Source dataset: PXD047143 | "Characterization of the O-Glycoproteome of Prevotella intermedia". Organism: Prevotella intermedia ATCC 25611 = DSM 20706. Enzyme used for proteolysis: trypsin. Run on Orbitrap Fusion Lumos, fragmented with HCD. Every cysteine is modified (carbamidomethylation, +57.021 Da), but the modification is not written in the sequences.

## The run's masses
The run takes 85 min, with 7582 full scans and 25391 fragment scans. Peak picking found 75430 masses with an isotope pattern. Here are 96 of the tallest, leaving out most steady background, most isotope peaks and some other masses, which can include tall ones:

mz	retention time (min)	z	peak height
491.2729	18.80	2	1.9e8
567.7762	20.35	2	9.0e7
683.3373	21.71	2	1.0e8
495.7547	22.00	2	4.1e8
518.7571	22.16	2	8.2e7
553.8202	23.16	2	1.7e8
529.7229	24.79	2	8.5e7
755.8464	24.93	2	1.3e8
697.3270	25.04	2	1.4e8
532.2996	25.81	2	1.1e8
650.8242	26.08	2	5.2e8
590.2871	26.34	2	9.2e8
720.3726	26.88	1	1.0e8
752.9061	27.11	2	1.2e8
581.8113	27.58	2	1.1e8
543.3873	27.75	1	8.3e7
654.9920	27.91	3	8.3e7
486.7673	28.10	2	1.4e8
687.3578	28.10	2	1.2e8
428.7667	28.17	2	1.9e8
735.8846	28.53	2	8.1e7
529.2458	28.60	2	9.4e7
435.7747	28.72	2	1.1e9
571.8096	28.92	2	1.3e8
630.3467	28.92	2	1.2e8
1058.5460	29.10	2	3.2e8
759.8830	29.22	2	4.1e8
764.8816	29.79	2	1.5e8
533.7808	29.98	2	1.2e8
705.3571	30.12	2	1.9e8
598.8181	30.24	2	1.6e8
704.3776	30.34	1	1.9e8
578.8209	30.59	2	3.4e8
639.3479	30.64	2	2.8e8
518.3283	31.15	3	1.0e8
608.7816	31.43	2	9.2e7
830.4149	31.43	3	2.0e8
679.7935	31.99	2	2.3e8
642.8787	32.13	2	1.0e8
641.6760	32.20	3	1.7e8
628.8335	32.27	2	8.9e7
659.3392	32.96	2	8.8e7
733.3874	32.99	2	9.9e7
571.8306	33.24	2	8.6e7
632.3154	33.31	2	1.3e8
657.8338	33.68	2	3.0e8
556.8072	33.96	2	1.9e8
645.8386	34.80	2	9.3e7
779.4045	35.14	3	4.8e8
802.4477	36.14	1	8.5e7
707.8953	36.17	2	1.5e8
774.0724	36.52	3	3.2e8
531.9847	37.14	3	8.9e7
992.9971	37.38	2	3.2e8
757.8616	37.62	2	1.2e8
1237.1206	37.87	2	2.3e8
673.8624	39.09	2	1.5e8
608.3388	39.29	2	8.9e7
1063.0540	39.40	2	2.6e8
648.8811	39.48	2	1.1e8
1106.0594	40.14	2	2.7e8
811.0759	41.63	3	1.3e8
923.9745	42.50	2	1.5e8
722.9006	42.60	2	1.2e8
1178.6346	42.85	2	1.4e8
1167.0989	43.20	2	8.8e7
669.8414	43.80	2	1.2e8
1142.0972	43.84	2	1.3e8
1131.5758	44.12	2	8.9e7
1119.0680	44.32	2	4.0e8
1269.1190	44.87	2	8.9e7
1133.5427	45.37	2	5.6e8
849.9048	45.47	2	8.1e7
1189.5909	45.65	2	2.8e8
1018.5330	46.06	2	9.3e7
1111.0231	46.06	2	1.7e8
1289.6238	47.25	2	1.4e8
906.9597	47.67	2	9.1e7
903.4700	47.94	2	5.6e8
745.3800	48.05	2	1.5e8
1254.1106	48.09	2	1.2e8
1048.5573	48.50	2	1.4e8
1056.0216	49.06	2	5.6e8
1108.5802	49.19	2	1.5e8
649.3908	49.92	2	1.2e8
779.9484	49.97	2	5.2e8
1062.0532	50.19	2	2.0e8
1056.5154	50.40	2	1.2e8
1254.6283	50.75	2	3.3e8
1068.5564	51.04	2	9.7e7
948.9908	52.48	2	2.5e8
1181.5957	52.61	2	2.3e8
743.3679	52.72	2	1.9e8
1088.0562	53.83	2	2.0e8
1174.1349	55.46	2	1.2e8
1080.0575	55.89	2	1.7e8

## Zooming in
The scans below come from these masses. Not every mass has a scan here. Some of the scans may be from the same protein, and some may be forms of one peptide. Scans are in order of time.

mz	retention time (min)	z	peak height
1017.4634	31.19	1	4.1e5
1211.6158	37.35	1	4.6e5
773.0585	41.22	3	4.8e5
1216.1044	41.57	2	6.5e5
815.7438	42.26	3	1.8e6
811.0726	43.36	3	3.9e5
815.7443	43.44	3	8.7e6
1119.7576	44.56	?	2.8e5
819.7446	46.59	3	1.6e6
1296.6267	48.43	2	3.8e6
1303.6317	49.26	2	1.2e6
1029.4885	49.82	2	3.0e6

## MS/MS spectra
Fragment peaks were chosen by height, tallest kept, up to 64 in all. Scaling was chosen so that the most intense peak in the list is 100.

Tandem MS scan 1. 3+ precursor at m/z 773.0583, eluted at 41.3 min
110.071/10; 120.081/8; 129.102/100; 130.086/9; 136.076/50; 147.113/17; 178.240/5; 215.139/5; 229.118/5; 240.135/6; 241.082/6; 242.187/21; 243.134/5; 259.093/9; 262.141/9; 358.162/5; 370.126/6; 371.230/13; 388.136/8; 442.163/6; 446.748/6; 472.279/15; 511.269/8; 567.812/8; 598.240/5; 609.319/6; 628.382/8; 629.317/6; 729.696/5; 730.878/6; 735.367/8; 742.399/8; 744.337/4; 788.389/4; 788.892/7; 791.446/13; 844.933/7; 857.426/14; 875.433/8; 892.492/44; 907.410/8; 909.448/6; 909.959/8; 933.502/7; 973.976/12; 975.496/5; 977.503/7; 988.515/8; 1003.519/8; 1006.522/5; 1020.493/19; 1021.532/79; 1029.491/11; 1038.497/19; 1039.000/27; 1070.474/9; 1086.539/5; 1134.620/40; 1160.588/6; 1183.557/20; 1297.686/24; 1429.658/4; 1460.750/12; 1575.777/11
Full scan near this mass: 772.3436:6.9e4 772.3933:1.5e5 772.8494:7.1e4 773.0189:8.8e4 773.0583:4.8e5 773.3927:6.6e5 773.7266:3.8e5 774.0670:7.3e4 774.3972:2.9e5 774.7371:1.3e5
Annotation: {"129.102": "y(1)-H2O+", "1021.532": "y(8)+", "136.076": "immonium Y", "892.492": "y(7)+", "1134.620": "y(9)+", "1039.000": "y(16)++ iso1", "1297.686": "y(10)+", "242.187": "b(2)+", "1183.557": "b(9)+", "1020.493": "b(8)+", "1038.497": "y(16)++", "147.113": "y(1)+", "472.279": "y(4)+", "857.426": "b(7)+", "791.446": "y(6)+", "371.230": "b(3)+", "973.976": "y(15)++", "1460.750": "y(11)+", "1575.777": "y(12)+", "1029.491": "y(16)-H2O++", "259.093": "int(EE)", "262.141": "y(2)+", "130.086": "y(1)-NH3+", "735.367": "y(17)+++", "1003.519": "y(8)-H2O+", "567.812": "y(9)++", "388.136": "int(EEE)", "511.269": "y(8)++", "628.382": "y(5)+", "742.399": "b(6)+", "844.933": "y(13)++", "788.892": "y(12)++ iso1", "370.126": "int(EEE-H2O)", "909.448": "y(14)++", "442.163": "int(DYY)", "629.317": "b(5)+", "730.878": "y(11)++", "241.082": "int(EE-H2O)", "446.748": "y(7)++", "243.134": "int(EI)", "358.162": "int(EID)", "229.118": "int(ID)", "215.139": "int(EI-CO)", "788.389": "y(12)++"}
Best candidate: LKEEEIDYYIETYRPLDK
Conf.: 99%
Alternative assignments: none in contention
Protein: a variant or close relative of dTTP/UTP pyrophosphatase (maf, A0A2M8TJF2)

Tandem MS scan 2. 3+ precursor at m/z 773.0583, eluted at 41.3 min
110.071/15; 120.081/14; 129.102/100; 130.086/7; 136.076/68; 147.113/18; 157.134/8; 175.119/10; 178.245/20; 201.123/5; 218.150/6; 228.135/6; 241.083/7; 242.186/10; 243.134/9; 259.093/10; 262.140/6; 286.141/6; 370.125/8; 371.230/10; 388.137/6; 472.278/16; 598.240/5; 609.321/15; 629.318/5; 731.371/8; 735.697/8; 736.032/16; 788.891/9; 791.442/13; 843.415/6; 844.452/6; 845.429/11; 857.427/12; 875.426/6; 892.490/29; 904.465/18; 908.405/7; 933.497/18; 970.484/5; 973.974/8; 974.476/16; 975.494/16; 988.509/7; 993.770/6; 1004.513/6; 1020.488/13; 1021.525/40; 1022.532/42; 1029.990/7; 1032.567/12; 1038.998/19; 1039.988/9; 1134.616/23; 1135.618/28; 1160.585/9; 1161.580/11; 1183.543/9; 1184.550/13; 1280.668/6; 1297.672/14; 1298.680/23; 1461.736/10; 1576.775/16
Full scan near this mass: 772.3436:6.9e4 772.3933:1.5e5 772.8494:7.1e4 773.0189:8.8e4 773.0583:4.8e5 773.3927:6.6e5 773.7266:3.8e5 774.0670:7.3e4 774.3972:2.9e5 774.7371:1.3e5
The same precursor as scan 1 and at about the same time. Recurring here: that scan's y(2)+, y(4)+, y(6)+, y(7)+, y(8)+, y(9)+, y(10)+ and y(15)++.
Annotation: {"129.102": "y(1)-H2O+", "136.076": "immonium Y", "1022.532": "y(8)+ iso1", "1021.525": "y(8)+", "892.490": "y(7)+", "1135.618": "y(9)+ iso1", "1134.616": "y(9)+", "147.113": "y(1)+", "472.278": "y(4)+", "974.476": "y(15)++ iso1", "1297.672": "y(10)+", "1020.488": "b(8)+", "1184.550": "b(9)+ iso1", "791.442": "y(6)+", "857.427": "b(7)+", "242.186": "b(2)+", "371.230": "b(3)+", "1183.543": "b(9)+", "370.125": "int(EEE-H2O)", "973.974": "y(15)++", "1029.990": "y(16)-NH3++", "130.086": "y(1)-NH3+", "388.137": "int(EEE)", "1004.513": "y(8)-NH3+", "262.140": "y(2)+", "629.318": "b(5)+"}
Best candidate: LKEEEIDYYIETYRPLDK
Conf.: 99%
Alternative assignments: none in contention
Protein: a variant or close relative of dTTP/UTP pyrophosphatase (maf, A0A2M8TJF2)

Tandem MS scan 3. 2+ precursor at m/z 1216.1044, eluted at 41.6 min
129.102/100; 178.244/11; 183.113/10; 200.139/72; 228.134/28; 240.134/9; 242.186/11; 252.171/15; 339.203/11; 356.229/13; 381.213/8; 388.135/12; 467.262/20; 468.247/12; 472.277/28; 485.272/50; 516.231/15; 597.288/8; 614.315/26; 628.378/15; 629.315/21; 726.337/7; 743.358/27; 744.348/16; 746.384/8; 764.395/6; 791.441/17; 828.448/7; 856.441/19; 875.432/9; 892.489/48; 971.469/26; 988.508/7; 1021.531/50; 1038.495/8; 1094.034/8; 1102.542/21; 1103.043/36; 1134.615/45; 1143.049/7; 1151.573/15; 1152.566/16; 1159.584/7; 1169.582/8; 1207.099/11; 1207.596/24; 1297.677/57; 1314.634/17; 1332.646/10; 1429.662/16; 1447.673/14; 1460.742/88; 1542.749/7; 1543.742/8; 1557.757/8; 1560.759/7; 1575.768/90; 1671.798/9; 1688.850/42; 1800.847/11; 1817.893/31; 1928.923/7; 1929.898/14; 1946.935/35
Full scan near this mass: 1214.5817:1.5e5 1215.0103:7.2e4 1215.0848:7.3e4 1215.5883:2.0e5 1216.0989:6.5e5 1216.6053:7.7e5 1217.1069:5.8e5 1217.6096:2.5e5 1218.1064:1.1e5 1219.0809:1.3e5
Against scan 1, this peptide measures about 114.04 Da heavier. Recurring here: scan 1's y(6)+, y(7)+, y(8)+, y(9)+, y(10)+, y(11)+, y(12)+ and y(16)++. Moved by the same mass: scan 1's b(2)+ to 356.229 (b(3)+ here), b(3)+ to 485.272 (b(4)+ here), b(5)+ to 743.358 (b(6)+ here), b(6)+ to 856.441 (b(7)+ here), b(7)+ to 971.469 (b(8)+ here).
Annotation: {"129.102": "y(1)-H2O+", "1575.768": "y(12)+", "1460.742": "y(11)+", "200.139": "a(2)+", "1297.677": "y(10)+", "1021.531": "y(8)+", "485.272": "b(4)+", "892.489": "y(7)+", "1134.615": "y(9)+", "1688.850": "y(13)+", "1103.043": "y(17)++ iso1", "1946.935": "y(15)+", "1817.893": "y(14)+", "472.277": "y(4)+", "228.134": "b(2)+", "743.358": "b(6)+", "614.315": "b(5)+", "971.469": "b(8)+", "1207.596": "prec-NH3++", "1102.542": "y(17)++", "467.262": "b(4)-H2O+", "856.441": "b(7)+", "791.441": "y(6)+", "628.378": "y(5)+", "516.231": "int(KEEE)", "1929.898": "y(15)-NH3+", "356.229": "b(3)+", "468.247": "b(4)-NH3+", "388.135": "int(EEE)", "339.203": "b(3)-NH3+", "1207.099": "prec-H2O++", "242.186": "int(LK)", "1094.034": "y(17)-NH3++", "597.288": "b(5)-NH3+", "1038.495": "y(16)++", "1557.757": "y(12)-H2O+", "726.337": "b(6)-NH3+", "1143.049": "b(18)++", "1928.923": "y(15)-H2O+", "828.448": "a(7)+"}
Best candidate: NLKEEEIDYYIETYRPLDK
Conf.: 99%
Alternative assignments: none in contention
Protein: a variant or close relative of dTTP/UTP pyrophosphatase (maf, A0A2M8TJF2)

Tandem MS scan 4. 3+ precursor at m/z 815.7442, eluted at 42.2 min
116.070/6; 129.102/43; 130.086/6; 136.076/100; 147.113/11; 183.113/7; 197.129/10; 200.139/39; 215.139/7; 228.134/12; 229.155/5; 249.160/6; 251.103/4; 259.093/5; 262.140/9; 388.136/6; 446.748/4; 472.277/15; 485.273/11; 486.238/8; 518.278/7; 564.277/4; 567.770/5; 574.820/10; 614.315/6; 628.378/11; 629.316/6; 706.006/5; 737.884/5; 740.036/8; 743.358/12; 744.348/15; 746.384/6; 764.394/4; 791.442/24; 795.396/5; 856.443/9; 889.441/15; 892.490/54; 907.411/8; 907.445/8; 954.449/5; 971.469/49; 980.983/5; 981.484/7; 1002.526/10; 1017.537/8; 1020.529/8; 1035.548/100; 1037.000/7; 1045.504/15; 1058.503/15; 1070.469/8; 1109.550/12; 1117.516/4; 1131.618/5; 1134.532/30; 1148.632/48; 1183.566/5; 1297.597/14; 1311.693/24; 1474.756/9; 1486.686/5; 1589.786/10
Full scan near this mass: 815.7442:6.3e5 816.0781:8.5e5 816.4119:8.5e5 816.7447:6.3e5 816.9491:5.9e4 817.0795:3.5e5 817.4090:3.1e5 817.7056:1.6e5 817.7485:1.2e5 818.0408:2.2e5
Relative to scan 3, this peptide measures about 14.02 Da heavier. Shared peaks include scan 3's b(5)+, b(6)+, b(7)+, b(8)+, y(4)+, y(5)+, y(6)+ and y(7)+. Shifted by that mass: that scan's y(8)+ to 1035.548, y(9)+ to 1148.632, y(10)+ to 1311.693, y(11)+ to 1474.756, y(12)+ to 1589.786.
Annotation: {"1035.548": "y(8)+", "136.076": "immonium Y", "892.490": "y(7)+", "971.469": "b(8)+", "1148.632": "y(9)+", "129.102": "y(1)-H2O+", "200.139": "a(2)+", "1134.532": "b(9)+", "791.442": "y(6)+", "1311.693": "y(10)+", "472.277": "y(4)+", "1045.504": "y(16)++", "1297.597": "b(10)+", "1109.550": "y(17)++", "743.358": "b(6)+", "228.134": "b(2)+", "628.378": "y(5)+", "485.273": "b(4)+", "147.113": "y(1)+", "574.820": "y(9)++", "1589.786": "y(12)+", "856.443": "b(7)+", "262.140": "y(2)+", "1474.756": "y(11)+", "486.238": "b(8)++", "740.036": "y(17)+++", "1017.537": "y(8)-H2O+", "518.278": "y(8)++", "981.484": "y(15)++ iso1", "130.086": "y(1)-NH3+", "614.315": "b(5)+", "388.136": "int(EEE)", "259.093": "int(EE)", "980.983": "y(15)++", "567.770": "b(9)++", "737.884": "y(11)++", "954.449": "b(8)-NH3+", "795.396": "y(12)++", "446.748": "y(7)++", "1117.516": "b(9)-NH3+", "564.277": "int(E(me)TYR)"}
Best candidate: NLKEEEIDYYIE(me)TYRPLDK
Conf.: 90%
Alternative assignments: none in contention
Protein: a variant or close relative of dTTP/UTP pyrophosphatase (maf, A0A2M8TJF2)

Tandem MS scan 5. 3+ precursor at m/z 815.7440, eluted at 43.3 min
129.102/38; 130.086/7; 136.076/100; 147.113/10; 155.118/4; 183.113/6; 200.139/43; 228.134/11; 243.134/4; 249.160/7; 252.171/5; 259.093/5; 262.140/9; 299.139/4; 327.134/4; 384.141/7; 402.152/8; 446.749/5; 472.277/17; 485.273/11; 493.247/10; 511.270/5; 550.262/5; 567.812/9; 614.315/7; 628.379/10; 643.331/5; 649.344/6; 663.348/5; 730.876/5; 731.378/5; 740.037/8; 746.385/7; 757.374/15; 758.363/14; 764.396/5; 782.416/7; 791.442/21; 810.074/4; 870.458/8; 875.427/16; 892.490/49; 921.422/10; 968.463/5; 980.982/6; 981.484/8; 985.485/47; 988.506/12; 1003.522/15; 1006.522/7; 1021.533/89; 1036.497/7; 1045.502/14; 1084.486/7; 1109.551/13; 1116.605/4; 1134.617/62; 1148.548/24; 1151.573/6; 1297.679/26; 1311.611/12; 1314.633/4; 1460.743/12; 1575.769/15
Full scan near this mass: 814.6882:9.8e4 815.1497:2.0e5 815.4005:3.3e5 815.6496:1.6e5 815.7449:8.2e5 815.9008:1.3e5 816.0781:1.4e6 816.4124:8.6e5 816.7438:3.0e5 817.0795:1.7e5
The same precursor as scan 4. A modification may sit on another residue here, which would move the fragments between the two sites. Shared peaks include scan 4's y(5)+, y(6)+, y(7)+, y(7)++, y(15)++, y(16)++, y(17)++ and y(17)+++.
Annotation: {"136.076": "immonium Y", "1021.533": "y(8)+", "1134.617": "y(9)+", "892.490": "y(7)+", "985.485": "b(8)+", "200.139": "a(2)+", "129.102": "y(1)-H2O+", "1297.679": "y(10)+", "1148.548": "b(9)+", "791.442": "y(6)+", "472.277": "y(4)+", "757.374": "b(6)+", "1575.769": "y(12)+", "1003.522": "y(8)-H2O+", "1045.502": "y(16)++", "1109.551": "y(17)++", "1460.743": "y(11)+", "1311.611": "b(10)+", "228.134": "b(2)+", "485.273": "b(4)+", "628.379": "y(5)+", "493.247": "b(8)++", "147.113": "y(1)+", "262.140": "y(2)+", "567.812": "y(9)++", "870.458": "b(7)+", "402.152": "int(EEE(me))", "981.484": "y(15)++ iso1", "740.037": "y(17)+++", "614.315": "b(5)+", "384.141": "int(EEE(me)-H2O)", "1036.497": "y(16)-H2O++", "130.086": "y(1)-NH3+", "649.344": "y(10)++", "980.982": "y(15)++", "511.270": "y(8)++", "968.463": "b(8)-NH3+", "731.378": "y(11)++ iso1", "550.262": "int(ETYR)", "446.749": "y(7)++", "730.876": "y(11)++", "259.093": "int(EE)", "810.074": "prec-NH3+++", "1116.605": "y(9)-H2O+", "299.139": "int(YY-CO)", "243.134": "int(IE)", "327.134": "int(YY)"}
Best candidate: NLKEEE(me)IDYYIETYRPLDK
Conf.: 85%
Alternative assignments: NLKEE(me)EIDYYIETYRPLDK 5%
These differ only in where the modification sits.
Protein: a variant or close relative of dTTP/UTP pyrophosphatase (maf, A0A2M8TJF2)

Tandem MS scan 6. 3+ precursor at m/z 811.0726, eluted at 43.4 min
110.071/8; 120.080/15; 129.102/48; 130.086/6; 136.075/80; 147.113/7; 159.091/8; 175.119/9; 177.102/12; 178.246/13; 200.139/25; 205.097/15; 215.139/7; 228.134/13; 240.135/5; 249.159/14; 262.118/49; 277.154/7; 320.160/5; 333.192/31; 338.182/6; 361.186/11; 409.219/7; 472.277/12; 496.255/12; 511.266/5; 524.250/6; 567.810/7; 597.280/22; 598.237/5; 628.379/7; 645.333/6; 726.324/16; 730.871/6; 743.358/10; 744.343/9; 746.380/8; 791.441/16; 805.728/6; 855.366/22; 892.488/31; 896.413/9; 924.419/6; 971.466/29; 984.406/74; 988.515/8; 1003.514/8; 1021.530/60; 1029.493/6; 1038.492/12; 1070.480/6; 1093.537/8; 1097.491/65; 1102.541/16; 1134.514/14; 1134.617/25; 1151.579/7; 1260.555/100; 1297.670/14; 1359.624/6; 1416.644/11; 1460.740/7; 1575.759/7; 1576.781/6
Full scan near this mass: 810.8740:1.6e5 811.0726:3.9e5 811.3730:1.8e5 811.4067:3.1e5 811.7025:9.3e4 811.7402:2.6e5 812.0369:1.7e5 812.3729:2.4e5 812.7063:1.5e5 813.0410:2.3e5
Same neutral mass as scan 3, at another charge, but 2 min later. Shared peaks include scan 3's y(7)+, y(8)+, y(9)+, y(10)+, y(11)+, y(12)+, y(16)++ and y(17)++.
Annotation: {"136.075": "immonium Y", "1021.530": "y(8)+", "129.102": "y(1)-H2O+", "892.488": "y(7)+", "971.466": "b(8)+", "200.139": "a(2)+", "1134.617": "y(9)+", "597.280": "b(5)-NH3+", "726.324": "b(6)-NH3+", "1102.541": "y(17)++", "791.441": "y(6)+", "1297.670": "y(10)+", "249.159": "int(YI-CO)", "228.134": "b(2)+", "472.277": "y(4)+", "1038.492": "y(16)++", "743.358": "b(6)+", "1093.537": "y(17)-H2O++", "1003.514": "y(8)-H2O+", "277.154": "int(YI)", "147.113": "y(1)+", "567.810": "y(9)++", "1460.740": "y(11)+", "628.379": "y(5)+", "1575.759": "y(12)+", "730.871": "y(11)++", "1029.493": "y(16)-H2O++", "130.086": "y(1)-NH3+", "511.266": "y(8)++"}
Best candidate: NLKEEEIDYYIETYRPLDK
Conf.: 99%
Alternative assignments: none in contention
Protein: a variant or close relative of dTTP/UTP pyrophosphatase (maf, A0A2M8TJF2)

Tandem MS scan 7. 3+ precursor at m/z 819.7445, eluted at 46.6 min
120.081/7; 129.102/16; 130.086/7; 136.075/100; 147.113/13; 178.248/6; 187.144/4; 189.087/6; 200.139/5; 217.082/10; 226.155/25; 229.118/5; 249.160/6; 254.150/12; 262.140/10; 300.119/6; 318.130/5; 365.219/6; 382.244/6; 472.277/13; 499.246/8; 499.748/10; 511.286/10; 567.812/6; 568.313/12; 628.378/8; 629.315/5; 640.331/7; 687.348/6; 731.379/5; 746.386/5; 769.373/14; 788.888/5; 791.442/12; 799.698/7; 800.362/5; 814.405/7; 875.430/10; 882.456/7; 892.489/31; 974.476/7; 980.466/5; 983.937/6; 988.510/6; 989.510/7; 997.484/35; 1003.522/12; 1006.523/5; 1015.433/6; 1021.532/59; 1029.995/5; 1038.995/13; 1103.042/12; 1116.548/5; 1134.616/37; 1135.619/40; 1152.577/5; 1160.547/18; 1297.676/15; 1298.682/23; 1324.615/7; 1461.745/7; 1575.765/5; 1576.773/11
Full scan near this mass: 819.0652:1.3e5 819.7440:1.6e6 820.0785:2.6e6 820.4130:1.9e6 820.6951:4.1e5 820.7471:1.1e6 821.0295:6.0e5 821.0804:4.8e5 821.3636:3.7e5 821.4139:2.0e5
Relative to scan 6, the neutral mass is about 26.02 Da heavier. Recurring here: that scan's y(5)+, y(6)+, y(7)+, y(8)+, y(9)+, y(9)++, y(10)+ and y(12)+. Moved by the same mass: that scan's b(2)+ to 254.150, b(6)+ to 769.373, b(8)+ to 997.484.
Annotation: {"136.075": "immonium Y", "1021.532": "y(8)+", "1135.619": "y(9)+ iso1", "1134.616": "y(9)+", "997.484": "b(8)+", "892.489": "y(7)+", "226.155": "a(2)+", "1298.682": "y(10)+ iso1", "1160.547": "b(9)+", "129.102": "y(1)-H2O+", "1297.676": "y(10)+", "769.373": "b(6)+", "472.277": "y(4)+", "147.113": "y(1)+", "1003.522": "y(8)-H2O+", "254.150": "b(2)+", "791.442": "y(6)+", "511.286": "b(4)+", "262.140": "y(2)+", "628.378": "y(5)+", "499.246": "b(8)++", "640.331": "b(5)+", "130.086": "y(1)-NH3+", "882.456": "b(7)+", "567.812": "y(9)++", "382.244": "b(3)+", "365.219": "b(3)-NH3+", "1575.765": "y(12)+", "229.118": "int(ID)", "980.466": "b(8)-NH3+"}
Best candidate: (+26)-NLKEEEIDYYIETYRPLDK
Conf.: 80%
Alternative assignments: none of these 20%
Protein: a variant or close relative of dTTP/UTP pyrophosphatase (maf, A0A2M8TJF2), if the peptide is right

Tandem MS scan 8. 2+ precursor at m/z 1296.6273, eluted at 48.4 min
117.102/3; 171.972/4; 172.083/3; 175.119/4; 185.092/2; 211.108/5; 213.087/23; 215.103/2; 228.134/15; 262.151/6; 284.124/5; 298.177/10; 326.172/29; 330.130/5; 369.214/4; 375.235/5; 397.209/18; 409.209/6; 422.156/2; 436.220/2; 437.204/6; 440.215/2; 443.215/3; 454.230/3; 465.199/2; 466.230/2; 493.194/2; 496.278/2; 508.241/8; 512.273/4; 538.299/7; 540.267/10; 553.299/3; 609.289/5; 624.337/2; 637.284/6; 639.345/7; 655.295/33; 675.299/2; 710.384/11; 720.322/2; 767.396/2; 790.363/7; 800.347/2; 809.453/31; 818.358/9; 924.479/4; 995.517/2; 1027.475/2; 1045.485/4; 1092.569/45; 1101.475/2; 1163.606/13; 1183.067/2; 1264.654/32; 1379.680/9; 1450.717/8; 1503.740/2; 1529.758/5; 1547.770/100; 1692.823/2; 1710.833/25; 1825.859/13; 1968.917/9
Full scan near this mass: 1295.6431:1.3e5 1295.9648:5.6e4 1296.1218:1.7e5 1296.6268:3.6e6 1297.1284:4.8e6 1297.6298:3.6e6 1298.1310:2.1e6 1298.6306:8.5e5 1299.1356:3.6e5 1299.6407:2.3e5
Annotation: {"1547.770": "y(15)+", "655.295": "int(PDIAET(fo))", "326.172": "int(PDI)", "1710.833": "y(16)+", "397.209": "int(PDIA)", "228.134": "b(2)+", "1968.917": "y(18)+", "1450.717": "y(14)+", "538.299": "y(4)+", "262.151": "y(2)+", "330.130": "int(AET(fo))", "1529.758": "y(15)-H2O+", "284.124": "int(PAD)", "211.108": "b(2)-NH3+", "375.235": "y(3)+", "1045.485": "b(9)+", "175.119": "y(1)+", "553.299": "b(5)+", "454.230": "int(QPDI)", "443.215": "int(IAET(fo))", "493.194": "int(AET(fo)Y)", "624.337": "b(6)+", "1183.067": "y(22)++", "1692.823": "y(16)-H2O+", "440.215": "b(4)+", "1027.475": "b(9)-H2O+", "422.156": "int(ET(fo)Y)"}
Best candidate: VQPDIAET(fo)YPETTAPADVAGYISR
Conf.: 40%
Alternative assignments: none of these 60%
Protein: a variant or close relative of dTTP/UTP pyrophosphatase (maf, A0A2M8TJF2), if the peptide is right

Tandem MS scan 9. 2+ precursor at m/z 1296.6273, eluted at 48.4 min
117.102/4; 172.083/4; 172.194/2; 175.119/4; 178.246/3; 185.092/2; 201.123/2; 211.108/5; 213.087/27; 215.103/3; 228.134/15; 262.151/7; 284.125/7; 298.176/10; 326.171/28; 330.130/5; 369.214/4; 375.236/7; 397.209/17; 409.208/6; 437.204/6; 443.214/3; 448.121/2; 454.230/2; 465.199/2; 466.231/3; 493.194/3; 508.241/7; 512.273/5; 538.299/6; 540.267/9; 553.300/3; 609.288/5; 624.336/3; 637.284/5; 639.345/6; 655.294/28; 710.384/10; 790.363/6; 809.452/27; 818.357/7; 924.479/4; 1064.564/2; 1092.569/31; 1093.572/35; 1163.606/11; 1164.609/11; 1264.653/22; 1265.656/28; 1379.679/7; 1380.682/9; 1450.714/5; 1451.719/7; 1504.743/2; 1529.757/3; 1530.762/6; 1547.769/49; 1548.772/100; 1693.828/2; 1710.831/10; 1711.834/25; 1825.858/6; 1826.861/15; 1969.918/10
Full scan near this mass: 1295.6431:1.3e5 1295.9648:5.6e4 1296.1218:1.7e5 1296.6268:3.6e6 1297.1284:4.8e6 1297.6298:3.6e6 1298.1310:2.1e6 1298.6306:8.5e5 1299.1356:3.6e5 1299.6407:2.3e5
Annotation: {"1547.769": "y(15)+", "228.134": "b(2)+", "1710.831": "y(16)+", "1451.719": "y(14)+ iso1", "262.151": "y(2)+", "375.236": "y(3)+", "538.299": "y(4)+", "1530.762": "y(15)-H2O+ iso1", "211.108": "b(2)-NH3+", "1450.714": "y(14)+", "175.119": "y(1)+", "624.336": "b(6)+", "1529.757": "y(15)-H2O+", "553.300": "b(5)+"}
Best candidate: VQPDIAET(fo)YPETTAPADVAGYISR
Conf.: 40%
Alternative assignments: none of these 60%
Protein: a variant or close relative of dTTP/UTP pyrophosphatase (maf, A0A2M8TJF2), if the peptide is right

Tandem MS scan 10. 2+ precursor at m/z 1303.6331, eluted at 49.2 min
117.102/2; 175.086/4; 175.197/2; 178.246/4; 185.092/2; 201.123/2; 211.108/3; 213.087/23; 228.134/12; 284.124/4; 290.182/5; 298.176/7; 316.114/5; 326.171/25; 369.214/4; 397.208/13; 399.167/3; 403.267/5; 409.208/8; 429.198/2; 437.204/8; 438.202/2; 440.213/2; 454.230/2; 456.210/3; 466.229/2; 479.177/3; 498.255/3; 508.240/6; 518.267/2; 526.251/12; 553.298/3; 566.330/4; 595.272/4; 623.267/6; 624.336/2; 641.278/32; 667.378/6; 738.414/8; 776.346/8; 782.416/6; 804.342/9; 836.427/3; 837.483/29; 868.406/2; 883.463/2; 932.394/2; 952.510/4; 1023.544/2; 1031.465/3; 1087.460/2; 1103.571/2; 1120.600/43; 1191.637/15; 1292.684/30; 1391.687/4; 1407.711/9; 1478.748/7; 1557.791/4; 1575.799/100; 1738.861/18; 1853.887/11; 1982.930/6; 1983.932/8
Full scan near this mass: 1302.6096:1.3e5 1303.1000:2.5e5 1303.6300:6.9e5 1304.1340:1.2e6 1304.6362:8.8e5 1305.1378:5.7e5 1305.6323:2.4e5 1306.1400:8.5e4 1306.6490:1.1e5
Annotation: {"1575.799": "y(15)+", "641.278": "int(PDIAED)", "1292.684": "y(12)+", "326.171": "int(PDI)", "1738.861": "y(16)+", "1191.637": "y(11)+", "397.208": "int(PDIA)", "228.134": "b(2)+", "526.251": "int(PDIAE)", "1853.887": "y(17)+", "1407.711": "y(13)+", "1983.932": "y(18)+ iso1", "298.176": "int(TVP)", "1478.748": "y(14)+", "1982.930": "y(18)+", "316.114": "int(AED)", "1557.791": "y(15)-H2O+", "369.214": "int(TVPA)", "284.124": "int(PAD)", "1031.465": "b(9)+", "479.177": "int(AEDY)", "211.108": "b(2)-NH3+", "553.298": "b(5)+", "454.230": "int(QPDI)", "429.198": "int(DIAE)", "624.336": "b(6)+", "868.406": "b(8)+", "440.213": "b(4)+"}
Best candidate: VQPDIAEDYPADTVPADVATYISR
Conf.: 90%
Alternative assignments: none in contention
Protein: a variant or close relative of dTTP/UTP pyrophosphatase (maf, A0A2M8TJF2)

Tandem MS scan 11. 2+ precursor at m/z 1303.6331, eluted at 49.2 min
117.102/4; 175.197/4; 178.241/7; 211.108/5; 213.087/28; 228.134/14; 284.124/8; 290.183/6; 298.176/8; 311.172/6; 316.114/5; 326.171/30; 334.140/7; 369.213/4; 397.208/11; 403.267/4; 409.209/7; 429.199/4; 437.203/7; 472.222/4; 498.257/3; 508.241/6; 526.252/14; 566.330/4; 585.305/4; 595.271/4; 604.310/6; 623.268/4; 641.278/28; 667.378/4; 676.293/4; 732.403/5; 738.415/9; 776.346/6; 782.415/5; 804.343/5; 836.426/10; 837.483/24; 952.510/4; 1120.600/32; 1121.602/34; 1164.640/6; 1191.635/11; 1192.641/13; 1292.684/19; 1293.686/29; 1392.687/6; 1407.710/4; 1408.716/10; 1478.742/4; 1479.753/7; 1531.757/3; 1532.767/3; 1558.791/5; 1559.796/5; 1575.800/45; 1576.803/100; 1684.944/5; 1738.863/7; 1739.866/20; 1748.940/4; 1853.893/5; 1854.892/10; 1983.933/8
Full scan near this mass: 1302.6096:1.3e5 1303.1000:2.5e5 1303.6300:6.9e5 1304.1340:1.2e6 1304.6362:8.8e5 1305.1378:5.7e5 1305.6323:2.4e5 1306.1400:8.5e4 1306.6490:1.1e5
The same precursor as scan 10 and at about the same time. Shared peaks include that scan's b(2)+, y(11)+, y(12)+, y(13)+, y(14)+, y(15)+, y(16)+ and y(17)+.
Annotation: {"1575.800": "y(15)+", "1293.686": "y(12)+ iso1", "1292.684": "y(12)+", "228.134": "b(2)+", "1192.641": "y(11)+ iso1", "1191.635": "y(11)+", "1854.892": "y(17)+ iso1", "1738.863": "y(16)+", "211.108": "b(2)-NH3+", "1853.893": "y(17)+", "1407.710": "y(13)+", "1478.742": "y(14)+"}
Best candidate: VQPDIAEDYPADTVPADVATYISR
Conf.: 90%
Alternative assignments: none in contention
Protein: a variant or close relative of dTTP/UTP pyrophosphatase (maf, A0A2M8TJF2)

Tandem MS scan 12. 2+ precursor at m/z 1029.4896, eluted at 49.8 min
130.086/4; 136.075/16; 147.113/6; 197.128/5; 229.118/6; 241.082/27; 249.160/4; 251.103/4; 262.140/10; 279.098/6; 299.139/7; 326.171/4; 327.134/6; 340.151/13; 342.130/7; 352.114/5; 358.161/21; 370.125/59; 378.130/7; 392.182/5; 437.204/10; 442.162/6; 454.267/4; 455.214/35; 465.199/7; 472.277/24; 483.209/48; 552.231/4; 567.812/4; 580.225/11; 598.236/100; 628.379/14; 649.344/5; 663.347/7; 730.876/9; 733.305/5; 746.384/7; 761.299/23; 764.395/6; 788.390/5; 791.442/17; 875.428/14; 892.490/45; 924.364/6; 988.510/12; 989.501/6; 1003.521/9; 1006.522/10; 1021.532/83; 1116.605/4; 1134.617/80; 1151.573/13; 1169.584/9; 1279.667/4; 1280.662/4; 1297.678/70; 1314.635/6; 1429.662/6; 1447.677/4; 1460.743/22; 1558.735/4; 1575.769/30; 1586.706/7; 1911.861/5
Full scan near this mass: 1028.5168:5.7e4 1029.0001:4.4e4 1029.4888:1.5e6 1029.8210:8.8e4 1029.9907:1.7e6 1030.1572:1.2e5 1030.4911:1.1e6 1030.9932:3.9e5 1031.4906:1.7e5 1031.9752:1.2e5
Annotation: {"598.236": "b(5)+", "1021.532": "y(8)+", "1134.617": "y(9)+", "1297.678": "y(10)+", "370.125": "b(3)+", "483.209": "b(4)+", "892.490": "y(7)+", "455.214": "a(4)+", "1575.769": "y(12)+", "241.082": "b(2)+", "472.277": "y(4)+", "761.299": "b(6)+", "1460.743": "y(11)+", "358.161": "int(EID)", "791.442": "y(6)+", "136.075": "immonium Y", "628.379": "y(5)+", "340.151": "int(EID-H2O)", "580.225": "b(5)-H2O+", "262.140": "y(2)+", "1003.521": "y(8)-H2O+", "730.876": "y(11)++", "1586.706": "b(12)+", "342.130": "a(3)+", "465.199": "b(4)-H2O+", "299.139": "int(YY-CO)", "147.113": "y(1)+", "442.162": "int(DYY)", "279.098": "int(DY)", "924.364": "b(7)+", "327.134": "int(YY)", "229.118": "int(ID)", "392.182": "int(IDY)", "649.344": "y(10)++", "788.390": "y(12)++", "352.114": "b(3)-H2O+", "1911.861": "b(15)+", "733.305": "a(6)+", "1558.735": "y(12)-NH3+", "1116.605": "y(9)-H2O+", "1280.662": "y(10)-NH3+", "130.086": "y(1)-NH3+", "1279.667": "y(10)-H2O+", "326.171": "int(PLD)", "251.103": "int(DY-CO)", "567.812": "y(9)++", "454.267": "y(4)-H2O+"}
Best candidate: EE(-h2o)EIDYYIETYRPLDK
Conf.: 35%
Alternative assignments: E(-h2o)EEIDYYIETYRPLDK 35%; EEE(-h2o)IDYYIETYRPLDK 20%
These differ only in where the modification sits.
Protein: a variant or close relative of dTTP/UTP pyrophosphatase (maf, A0A2M8TJF2)

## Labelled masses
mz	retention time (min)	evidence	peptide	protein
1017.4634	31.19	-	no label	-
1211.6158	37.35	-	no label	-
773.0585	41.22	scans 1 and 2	LKEEEIDYYIETYRPLDK	a variant or close relative of maf
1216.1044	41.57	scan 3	NLKEEEIDYYIETYRPLDK	a variant or close relative of maf
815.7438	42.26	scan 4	NLKEEEIDYYIE(me)TYRPLDK	a variant or close relative of maf
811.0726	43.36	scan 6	NLKEEEIDYYIETYRPLDK	a variant or close relative of maf
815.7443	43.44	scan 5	NLKEEE(me)IDYYIETYRPLDK (site uncertain)	a variant or close relative of maf
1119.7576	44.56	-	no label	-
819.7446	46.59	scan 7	(+26)-NLKEEEIDYYIETYRPLDK (uncertain)	a variant or close relative of maf, if the peptide is right
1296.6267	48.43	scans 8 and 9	VQPDIAET(fo)YPETTAPADVAGYISR (only a guess)	a variant or close relative of maf, if the peptide is right
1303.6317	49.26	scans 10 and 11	VQPDIAEDYPADTVPADVATYISR	a variant or close relative of maf
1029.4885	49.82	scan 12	EE(-h2o)EIDYYIETYRPLDK (site uncertain)	a variant or close relative of maf

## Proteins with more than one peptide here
- Scans 1, 2, 3, 4, 5, 6, 10, 11 and 12: 4 peptides of dTTP/UTP pyrophosphatase (maf, A0A2M8TJF2) or of its close relatives. Scans 7, 8 and 9 may belong here too.